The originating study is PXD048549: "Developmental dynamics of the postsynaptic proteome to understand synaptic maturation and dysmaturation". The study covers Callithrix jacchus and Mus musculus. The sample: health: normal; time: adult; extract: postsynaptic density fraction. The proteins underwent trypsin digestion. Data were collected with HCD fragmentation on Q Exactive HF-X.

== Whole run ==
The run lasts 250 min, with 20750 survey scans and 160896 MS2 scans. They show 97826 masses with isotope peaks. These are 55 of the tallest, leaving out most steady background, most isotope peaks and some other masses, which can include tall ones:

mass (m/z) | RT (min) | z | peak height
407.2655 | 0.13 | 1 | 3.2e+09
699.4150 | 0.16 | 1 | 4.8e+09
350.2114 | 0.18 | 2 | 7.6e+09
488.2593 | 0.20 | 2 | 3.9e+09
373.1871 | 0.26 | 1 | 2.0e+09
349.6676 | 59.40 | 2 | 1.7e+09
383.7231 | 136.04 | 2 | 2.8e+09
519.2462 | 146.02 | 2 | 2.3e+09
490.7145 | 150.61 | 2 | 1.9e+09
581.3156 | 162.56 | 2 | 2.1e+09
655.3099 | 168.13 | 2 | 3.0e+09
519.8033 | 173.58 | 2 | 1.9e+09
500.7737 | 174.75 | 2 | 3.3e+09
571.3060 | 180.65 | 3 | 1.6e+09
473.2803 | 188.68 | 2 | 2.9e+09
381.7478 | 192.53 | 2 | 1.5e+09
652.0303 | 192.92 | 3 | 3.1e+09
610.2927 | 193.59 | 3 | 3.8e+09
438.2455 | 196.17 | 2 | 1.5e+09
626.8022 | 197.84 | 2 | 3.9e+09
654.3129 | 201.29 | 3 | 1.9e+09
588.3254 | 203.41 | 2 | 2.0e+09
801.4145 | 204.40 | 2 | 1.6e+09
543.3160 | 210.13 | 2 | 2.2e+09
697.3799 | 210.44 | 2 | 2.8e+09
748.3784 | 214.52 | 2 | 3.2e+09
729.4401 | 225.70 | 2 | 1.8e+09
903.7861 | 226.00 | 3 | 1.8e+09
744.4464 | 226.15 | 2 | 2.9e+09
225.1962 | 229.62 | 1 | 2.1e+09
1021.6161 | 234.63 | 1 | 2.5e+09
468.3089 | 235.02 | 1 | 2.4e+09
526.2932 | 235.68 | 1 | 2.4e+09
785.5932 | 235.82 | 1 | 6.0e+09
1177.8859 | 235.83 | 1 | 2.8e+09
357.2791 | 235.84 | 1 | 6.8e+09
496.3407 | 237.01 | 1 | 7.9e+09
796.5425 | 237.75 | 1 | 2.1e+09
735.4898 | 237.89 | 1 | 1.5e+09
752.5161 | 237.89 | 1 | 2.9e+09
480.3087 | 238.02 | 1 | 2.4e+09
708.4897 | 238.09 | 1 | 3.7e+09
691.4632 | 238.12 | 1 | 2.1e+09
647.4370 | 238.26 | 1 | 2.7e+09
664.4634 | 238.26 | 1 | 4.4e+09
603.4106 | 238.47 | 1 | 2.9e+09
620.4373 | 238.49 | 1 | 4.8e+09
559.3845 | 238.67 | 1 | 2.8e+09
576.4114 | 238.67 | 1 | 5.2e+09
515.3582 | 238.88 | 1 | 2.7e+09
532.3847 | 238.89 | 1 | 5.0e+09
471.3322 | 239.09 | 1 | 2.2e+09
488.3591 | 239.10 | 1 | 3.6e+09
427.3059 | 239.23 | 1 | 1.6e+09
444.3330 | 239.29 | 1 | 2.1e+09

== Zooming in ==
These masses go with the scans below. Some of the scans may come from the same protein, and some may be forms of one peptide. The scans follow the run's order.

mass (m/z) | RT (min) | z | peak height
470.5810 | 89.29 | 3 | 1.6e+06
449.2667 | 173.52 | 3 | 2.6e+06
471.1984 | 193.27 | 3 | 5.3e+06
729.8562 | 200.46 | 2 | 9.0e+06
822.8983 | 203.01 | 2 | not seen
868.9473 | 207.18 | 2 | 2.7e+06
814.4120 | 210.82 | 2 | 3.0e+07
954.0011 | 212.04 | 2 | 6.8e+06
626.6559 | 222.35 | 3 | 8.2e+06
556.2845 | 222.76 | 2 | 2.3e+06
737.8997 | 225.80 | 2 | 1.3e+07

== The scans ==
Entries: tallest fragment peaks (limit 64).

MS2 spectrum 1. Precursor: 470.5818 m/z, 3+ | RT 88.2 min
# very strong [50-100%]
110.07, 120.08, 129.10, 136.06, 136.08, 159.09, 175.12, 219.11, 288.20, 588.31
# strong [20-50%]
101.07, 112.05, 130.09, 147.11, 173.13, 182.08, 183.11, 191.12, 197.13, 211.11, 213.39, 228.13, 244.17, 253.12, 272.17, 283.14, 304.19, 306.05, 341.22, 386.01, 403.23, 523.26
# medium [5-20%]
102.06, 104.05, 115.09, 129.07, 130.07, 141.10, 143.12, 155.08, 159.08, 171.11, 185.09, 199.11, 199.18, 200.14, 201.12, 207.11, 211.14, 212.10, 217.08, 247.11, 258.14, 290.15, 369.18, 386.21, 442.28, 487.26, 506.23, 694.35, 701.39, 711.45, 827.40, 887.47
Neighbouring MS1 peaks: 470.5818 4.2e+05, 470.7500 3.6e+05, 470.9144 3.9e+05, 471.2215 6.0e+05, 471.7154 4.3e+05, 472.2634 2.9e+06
Marked peaks:
ion	m/z
y_1 +R	175.12
y_3 +PN	386.21
y_4 +T	487.26
y_5 +T	588.31
y_6 +I	701.39
y_7 +W	887.47
b_2 +KA	200.14
b_5 +DAH	523.26
b_2-NH3	183.11
b_4-NH3++	185.09
b_5-NH3	506.23
immonium H	110.07
immonium W	159.09
Top hit: KADAHWITTPNR, 0.99
From: Gamma-aminobutyric acid receptor subunit gamma-2 (Gabrg2, P22723, Mus musculus)

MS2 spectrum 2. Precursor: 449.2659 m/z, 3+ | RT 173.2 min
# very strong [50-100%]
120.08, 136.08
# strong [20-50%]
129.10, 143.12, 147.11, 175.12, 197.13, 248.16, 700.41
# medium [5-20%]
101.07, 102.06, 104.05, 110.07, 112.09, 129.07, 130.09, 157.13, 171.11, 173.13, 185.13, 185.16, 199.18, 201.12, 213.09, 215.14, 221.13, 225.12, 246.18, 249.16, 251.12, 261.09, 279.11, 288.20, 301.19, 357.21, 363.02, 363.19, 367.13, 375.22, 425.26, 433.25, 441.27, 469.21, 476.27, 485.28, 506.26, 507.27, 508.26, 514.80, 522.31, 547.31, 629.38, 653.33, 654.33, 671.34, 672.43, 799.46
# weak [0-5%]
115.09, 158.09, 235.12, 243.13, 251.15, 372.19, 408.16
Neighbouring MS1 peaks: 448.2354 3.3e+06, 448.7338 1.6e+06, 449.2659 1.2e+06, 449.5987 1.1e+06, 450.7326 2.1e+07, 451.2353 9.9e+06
Marked peaks:
ion	m/z
y_1 +K	147.11
y_2 +T	248.16
y_3 +D	363.19
y_4 +L	476.27
y_5 +A	547.31
y_10+++	357.21
b_3 +LYR	433.25
b_5 +PV	629.38
b_6 +A	700.41
y_1-H2O	129.10
y_1-NH3	130.09
a_2	249.16
immonium R-NH3	112.09
immonium Y	136.08
Top hit: LYRPVAVALDTK, 0.99
From: Pyruvate kinase (PKM, F6Y9H9)

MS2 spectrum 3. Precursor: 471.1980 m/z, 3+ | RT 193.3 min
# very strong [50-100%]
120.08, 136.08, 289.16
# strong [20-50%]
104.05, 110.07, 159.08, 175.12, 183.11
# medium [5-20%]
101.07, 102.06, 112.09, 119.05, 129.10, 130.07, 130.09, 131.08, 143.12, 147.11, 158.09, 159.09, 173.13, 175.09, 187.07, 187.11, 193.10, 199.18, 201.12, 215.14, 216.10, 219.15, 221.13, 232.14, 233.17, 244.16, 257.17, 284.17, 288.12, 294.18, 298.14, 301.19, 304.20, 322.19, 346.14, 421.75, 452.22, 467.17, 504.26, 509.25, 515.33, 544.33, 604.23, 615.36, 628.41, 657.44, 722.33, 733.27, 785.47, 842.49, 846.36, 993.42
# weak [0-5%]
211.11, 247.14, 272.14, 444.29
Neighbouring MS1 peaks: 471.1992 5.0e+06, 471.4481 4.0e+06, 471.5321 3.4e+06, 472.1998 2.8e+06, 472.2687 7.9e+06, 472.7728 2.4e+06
Marked peaks:
ion	m/z
y_1 +R	175.12
y_3 +MC[+58.0055]	467.17
y_4 +H	604.23
y_5 +E	733.27
y_6 +L	846.36
y_7 +F	993.42
y_1-NH3	158.09
a_2	175.09
int(ADT)	288.12
immonium E	102.06
immonium M	104.05
immonium H	110.07
immonium R-NH3	112.09
immonium F	120.08
Top hit: MADTFLEHMC[+58.0055]R, 0.95
From: Pyruvate kinase (PKM, F6Y9H9)

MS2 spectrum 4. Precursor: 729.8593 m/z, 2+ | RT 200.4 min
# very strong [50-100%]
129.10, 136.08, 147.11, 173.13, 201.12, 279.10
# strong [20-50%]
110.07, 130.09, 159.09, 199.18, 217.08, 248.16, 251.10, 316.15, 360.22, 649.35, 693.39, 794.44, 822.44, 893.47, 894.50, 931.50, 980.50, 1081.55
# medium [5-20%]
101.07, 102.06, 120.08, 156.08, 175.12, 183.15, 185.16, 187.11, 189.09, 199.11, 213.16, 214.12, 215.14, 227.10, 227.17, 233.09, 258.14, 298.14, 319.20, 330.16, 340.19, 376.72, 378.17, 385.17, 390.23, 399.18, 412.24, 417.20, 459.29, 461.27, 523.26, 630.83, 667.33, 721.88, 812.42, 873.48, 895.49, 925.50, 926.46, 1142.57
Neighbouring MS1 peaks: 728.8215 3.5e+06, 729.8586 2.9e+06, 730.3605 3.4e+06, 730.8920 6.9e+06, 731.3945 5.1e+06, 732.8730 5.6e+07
Marked peaks:
ion	m/z
y_1 +K	147.11
y_3 +NV	360.22
y_4 +V	459.29
y_6 +SF	693.39
y_7 +E	822.44
y_8 +A	893.47
y_9 +S	980.50
y_10 +T	1081.55
b_2 +YD	279.10
b_3 +V	378.17
y_1-H2O	129.10
y_1-NH3	130.09
a_2	251.10
int(DVT-H2O)	298.14
int(DVT)	316.15
immonium E	102.06
immonium F	120.08
immonium Y	136.08
Top hit: YDVTSAESFVNVK, 0.99
From: Ras-related protein Rab-35 (Rab35, Q6PHN9, Mus musculus)

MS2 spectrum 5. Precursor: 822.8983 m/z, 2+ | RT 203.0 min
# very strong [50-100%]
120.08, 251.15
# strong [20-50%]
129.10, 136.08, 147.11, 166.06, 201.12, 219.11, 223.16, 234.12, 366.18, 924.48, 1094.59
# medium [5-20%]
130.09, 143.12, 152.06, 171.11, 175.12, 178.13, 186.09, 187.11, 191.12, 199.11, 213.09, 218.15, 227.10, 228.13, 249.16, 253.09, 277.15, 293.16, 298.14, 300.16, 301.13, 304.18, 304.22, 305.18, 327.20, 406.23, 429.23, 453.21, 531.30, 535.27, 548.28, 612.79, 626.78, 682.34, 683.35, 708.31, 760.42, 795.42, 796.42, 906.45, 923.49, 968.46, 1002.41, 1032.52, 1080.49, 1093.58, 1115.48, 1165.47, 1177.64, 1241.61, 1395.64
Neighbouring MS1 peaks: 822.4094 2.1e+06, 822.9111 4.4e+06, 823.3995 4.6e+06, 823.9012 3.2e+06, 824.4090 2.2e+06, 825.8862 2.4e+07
Marked peaks:
ion	m/z
y_1 +K	147.11
y_2 +A	218.15
y_3 +S	305.18
y_4 +T	406.23
y_5 +E	535.27
y_6 +F	682.34
y_7 +L	795.42
y_11	1241.61
b_2 +FA	219.11
y_1-H2O	129.10
y_1-NH3	130.09
y_2-NH3	201.12
y_8-H2O	906.45
a_2	191.12
int(GIQ[+0.9840])	300.16
immonium F	120.08
y_7 isotope	796.42
Top hit: FAGQM[+15.9949]GIQ[+0.9840]LFETSAK, 0.50 or FAGQ[+0.9840]M[+15.9949]GIQLFETSAK, 0.30
From: Ras-related protein Rab-35 (Rab35, Q6PHN9, Mus musculus), if the peptide is right

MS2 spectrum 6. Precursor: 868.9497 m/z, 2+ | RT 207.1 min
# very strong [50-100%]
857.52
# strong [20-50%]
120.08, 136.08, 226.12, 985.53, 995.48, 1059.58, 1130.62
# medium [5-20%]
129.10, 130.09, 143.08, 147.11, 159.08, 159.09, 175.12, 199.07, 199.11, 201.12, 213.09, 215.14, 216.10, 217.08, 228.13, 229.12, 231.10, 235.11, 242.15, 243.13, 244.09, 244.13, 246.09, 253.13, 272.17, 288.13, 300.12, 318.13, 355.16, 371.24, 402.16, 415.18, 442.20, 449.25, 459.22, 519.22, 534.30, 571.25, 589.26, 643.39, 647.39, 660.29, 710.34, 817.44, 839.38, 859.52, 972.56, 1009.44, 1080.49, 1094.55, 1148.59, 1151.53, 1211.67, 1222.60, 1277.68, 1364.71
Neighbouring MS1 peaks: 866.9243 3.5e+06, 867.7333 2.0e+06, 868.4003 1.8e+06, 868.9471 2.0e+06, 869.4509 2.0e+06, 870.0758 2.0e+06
Marked peaks:
ion	m/z
y_2 +PV	215.14
y_3 +R	371.24
y_4 +Y	534.30
y_5 +L	647.39
y_7 +PI	857.52
y_8 +D	972.56
y_9 +S	1059.58
y_10 +A	1130.62
y_11 +F	1277.68
y_12 +S	1364.71
b_2 +AA	143.08
b_3 +T	244.13
b_3-H2O	226.12
b_4-H2O	355.16
b_5-H2O	442.20
b_6-H2O	589.26
b_7-H2O	660.29
int(AS)	159.08
int(ES-H2O)	199.07
int(DP)	213.09
int(ES)	217.08
int(TE)	231.10
int(SDP)	300.12
int(TES)	318.13
int(PILYR)	643.39
immonium F	120.08
immonium Y	136.08
Top hit: AATESFASDPILYRPV, 0.99
From: Pyruvate kinase (PKM, F6Y9H9)

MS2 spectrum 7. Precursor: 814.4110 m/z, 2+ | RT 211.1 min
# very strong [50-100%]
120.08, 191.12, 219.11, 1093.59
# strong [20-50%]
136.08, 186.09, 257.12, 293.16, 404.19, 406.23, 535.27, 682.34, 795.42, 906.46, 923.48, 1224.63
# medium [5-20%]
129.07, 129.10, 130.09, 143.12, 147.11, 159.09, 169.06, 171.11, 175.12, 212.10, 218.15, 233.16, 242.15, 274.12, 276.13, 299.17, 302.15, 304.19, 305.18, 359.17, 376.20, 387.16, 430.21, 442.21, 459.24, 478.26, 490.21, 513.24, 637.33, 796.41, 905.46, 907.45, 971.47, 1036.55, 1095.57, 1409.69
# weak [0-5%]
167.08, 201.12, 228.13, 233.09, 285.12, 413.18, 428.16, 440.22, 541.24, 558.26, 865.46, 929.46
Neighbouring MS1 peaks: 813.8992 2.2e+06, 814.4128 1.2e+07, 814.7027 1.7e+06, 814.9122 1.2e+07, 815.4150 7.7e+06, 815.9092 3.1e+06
Marked peaks:
ion	m/z
y_1 +K	147.11
y_2 +A	218.15
y_3 +S	305.18
y_4 +T	406.23
y_5 +E	535.27
y_6 +F	682.34
y_7 +L	795.42
y_8 +Q	923.48
y_10 +GI	1093.59
y_11 +M	1224.63
b_2 +FA	219.11
b_3 +G	276.13
b_4 +Q	404.19
y_1-H2O	129.10
y_1-NH3	130.09
y_2-NH3	201.12
y_8-NH3	906.46
b_4-NH3	387.16
a_2	191.12
a_4	376.20
int(AG)	129.07
int(GI-CO)	143.12
int(GI)	171.11
int(GQ)	186.09
int(IQ)	242.15
int(AGQ)	257.12
int(GIQ)	299.17
int(MGI)	302.15
int(QMGI)	430.21
immonium F	120.08
Top hit: FAGQMGIQLFETSAK, 0.99
From: Ras-related protein Rab-35 (Rab35, Q6PHN9, Mus musculus)

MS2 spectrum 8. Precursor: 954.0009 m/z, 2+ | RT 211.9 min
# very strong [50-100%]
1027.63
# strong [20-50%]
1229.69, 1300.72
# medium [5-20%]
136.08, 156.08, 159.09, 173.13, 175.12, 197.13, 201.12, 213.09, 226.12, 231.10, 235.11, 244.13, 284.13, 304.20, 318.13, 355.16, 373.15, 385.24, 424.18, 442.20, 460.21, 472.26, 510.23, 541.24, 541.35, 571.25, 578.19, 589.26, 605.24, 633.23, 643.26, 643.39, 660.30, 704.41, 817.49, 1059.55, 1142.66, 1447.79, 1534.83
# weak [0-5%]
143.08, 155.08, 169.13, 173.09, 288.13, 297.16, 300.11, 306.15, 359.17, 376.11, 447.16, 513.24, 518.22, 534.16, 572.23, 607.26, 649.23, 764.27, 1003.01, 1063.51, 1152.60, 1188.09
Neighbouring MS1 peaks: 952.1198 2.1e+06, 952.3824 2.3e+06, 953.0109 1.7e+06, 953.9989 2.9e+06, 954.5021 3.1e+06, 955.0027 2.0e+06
Against scan 6, this peptide measures about 170.10 Da heavier. The peaks in common include that scan's b_2 and b_3. Shifted by that mass: that scan's y_2 to 385.24 (y_4 here), y_3 to 541.35 (y_5 here), y_4 to 704.41 (y_6 here), y_5 to 817.49 (y_7 here), y_7 to 1027.63 (y_9 here).
Marked peaks:
ion	m/z
y_4	385.24
y_5 +R	541.35
y_6 +Y	704.41
y_7 +L	817.49
y_9 +PI	1027.63
y_10 +D	1142.66
y_11 +S	1229.69
y_12 +A	1300.72
y_13 +F	1447.79
y_14 +S	1534.83
b_2 +AA	143.08
b_3 +T	244.13
b_5 +ES	460.21
b_3-H2O	226.12
b_4-H2O	355.16
b_6-H2O	589.26
b_7-H2O	660.30
int(AT-H2O)	155.08
int(PV-CO)	169.13
int(AT)	173.09
int(PV)	197.13
int(DP)	213.09
int(TE)	231.10
int(SF)	235.11
int(SFA-H2O)	288.13
int(SFA)	306.15
int(TES)	318.13
int(PILYR)	643.39
immonium Y	136.08
Top hit: AATESFASDPILYRPVAV, 0.99
From: Pyruvate kinase (PKM, F6Y9H9)

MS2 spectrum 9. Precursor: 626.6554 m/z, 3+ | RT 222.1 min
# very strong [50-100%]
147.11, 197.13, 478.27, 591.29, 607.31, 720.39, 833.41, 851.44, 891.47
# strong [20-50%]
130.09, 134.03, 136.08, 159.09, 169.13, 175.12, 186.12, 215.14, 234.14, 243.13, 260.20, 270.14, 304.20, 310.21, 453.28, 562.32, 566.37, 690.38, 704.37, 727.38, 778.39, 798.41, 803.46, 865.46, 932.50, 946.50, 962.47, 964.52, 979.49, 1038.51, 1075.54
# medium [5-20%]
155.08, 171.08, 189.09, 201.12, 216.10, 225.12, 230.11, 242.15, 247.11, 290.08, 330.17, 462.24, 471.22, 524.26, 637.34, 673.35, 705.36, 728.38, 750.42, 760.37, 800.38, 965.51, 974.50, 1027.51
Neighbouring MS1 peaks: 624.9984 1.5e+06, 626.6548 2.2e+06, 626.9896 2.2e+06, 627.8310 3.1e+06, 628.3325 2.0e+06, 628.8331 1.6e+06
Marked peaks:
ion	m/z
y_1 +K	147.11
y_2 +I	260.20
y_4 +SM	478.27
y_5 +E	607.31
y_6 +L	720.39
y_7 +M	851.44
y_8 +Q	979.49
b_5	453.28
b_6 +I	566.37
b_7 +C[+58.0055]	727.38
b_8 +A	798.41
y_1-NH3	130.09
y_8-NH3	962.47
int(PVI)	310.21
int(LES)	330.17
Top hit: AGKPVIC[+58.0055]ATQMLESMIK, 0.99
From: Pyruvate kinase (PKM, F6Y9H9)
Looks chimeric with: TSVVDLLYWR [z=2] - y_1 175.12, b_2 189.09, y_3 524.26, y_4 637.34, y_6 865.46, y_7 964.52

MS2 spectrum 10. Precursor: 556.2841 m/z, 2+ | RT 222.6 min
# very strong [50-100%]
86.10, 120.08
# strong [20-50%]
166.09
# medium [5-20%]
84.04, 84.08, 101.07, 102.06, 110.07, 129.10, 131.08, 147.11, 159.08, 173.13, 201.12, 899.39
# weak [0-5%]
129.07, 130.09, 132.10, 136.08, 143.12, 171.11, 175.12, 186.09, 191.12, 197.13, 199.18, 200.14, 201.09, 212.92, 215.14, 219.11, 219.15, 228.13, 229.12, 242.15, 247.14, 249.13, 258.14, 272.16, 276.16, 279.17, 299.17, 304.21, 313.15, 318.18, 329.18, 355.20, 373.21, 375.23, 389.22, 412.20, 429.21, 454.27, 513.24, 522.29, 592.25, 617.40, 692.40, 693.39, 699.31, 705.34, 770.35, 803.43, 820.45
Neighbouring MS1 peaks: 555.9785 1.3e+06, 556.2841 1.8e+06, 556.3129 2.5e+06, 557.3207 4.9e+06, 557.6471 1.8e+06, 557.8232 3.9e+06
Compared with scan 7, the neutral mass is about 516.25 Da lighter. Shared peaks include scan 7's b_2. Moved by the same mass: that scan's y_6 to 166.09 (y_1 here), y_7 to 279.17 (y_2 here).
Marked peaks:
ion	m/z
y_1 +F	166.09
y_2 +L	279.17
b_2 +FA	219.11
b_6	592.25
b_7 +I	705.34
y_3-H2O	389.22
a_2	191.12
int(AG)	129.07
int(GI-CO)	143.12
int(GI)	171.11
int(GQ)	186.09
int(IQ)	242.15
int(GIQ)	299.17
immonium Q-NH3	84.04
immonium L/I	86.10
immonium Q	101.07
immonium F	120.08
Top hit: FAGQMGIQLF, 0.65
From: Ras-related protein Rab-35 (Rab35, Q6PHN9, Mus musculus), if the peptide is right

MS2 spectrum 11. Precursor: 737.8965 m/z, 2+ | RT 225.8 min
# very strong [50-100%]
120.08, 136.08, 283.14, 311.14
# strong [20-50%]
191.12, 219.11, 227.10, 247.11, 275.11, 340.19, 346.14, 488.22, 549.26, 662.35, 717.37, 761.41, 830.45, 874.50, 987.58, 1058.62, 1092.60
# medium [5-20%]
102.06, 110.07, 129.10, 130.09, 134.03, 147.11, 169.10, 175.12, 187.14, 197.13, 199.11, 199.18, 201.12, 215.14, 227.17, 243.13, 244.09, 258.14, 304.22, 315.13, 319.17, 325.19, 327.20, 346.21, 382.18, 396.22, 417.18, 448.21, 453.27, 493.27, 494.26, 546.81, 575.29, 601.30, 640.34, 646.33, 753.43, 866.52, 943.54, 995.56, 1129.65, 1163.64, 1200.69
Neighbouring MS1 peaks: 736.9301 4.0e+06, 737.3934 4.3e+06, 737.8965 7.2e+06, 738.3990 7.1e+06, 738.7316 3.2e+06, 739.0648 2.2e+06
Marked peaks:
ion	m/z
y_1 +R	175.12
y_3 +SG	319.17
y_4 +E	448.21
y_5 +T	549.26
y_6 +L	662.35
y_7 +V	761.41
y_8 +I	874.50
y_9 +L	987.58
y_10 +A	1058.62
y_11 +A	1129.65
y_12 +A	1200.69
b_2 +C[+58.0055]L	275.11
b_3 +A	346.14
b_4 +A	417.18
b_5 +A	488.22
b_6 +L	601.30
a_1	134.03
a_2	247.11
int(LAAA)	327.20
immonium E	102.06
Top hit: C[+58.0055]LAAALIVLTESGR, 0.90
From: Pyruvate kinase (PKM, F6Y9H9)

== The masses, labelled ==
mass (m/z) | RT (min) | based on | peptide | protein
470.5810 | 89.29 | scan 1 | KADAHWITTPNR | Gabrg2
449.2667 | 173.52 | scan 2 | LYRPVAVALDTK | PKM
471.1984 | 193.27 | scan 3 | MADTFLEHMC[+58.0055]R | PKM
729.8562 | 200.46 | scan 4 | YDVTSAESFVNVK | Rab35
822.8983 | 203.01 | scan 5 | FAGQM[+15.9949]GIQ[+0.9840]LFETSAK (only a guess) | Rab35, if the peptide is right
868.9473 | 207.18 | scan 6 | AATESFASDPILYRPV | PKM
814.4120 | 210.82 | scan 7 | FAGQMGIQLFETSAK | Rab35
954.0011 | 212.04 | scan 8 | AATESFASDPILYRPVAV | PKM
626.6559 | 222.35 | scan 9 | AGKPVIC[+58.0055]ATQMLESMIK | PKM
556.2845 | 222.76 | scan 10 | FAGQMGIQLF (uncertain) | Rab35, if the peptide is right
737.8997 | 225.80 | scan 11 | C[+58.0055]LAAALIVLTESGR | PKM

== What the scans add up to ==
- Scans 2, 3, 6, 8, 9 and 11: 6 peptides of Pyruvate kinase (PKM, F6Y9H9). These scans cover residues 22-32, 93-115, 320-336 and 423-436 of its 531 residues.
- Scans 4 and 7: 2 peptides of Ras-related protein Rab-35 (Rab35, Q6PHN9, Mus musculus). These scans cover residues 88-100 and 138-152 of its 201 residues. Scans 5 and 10 may belong here too.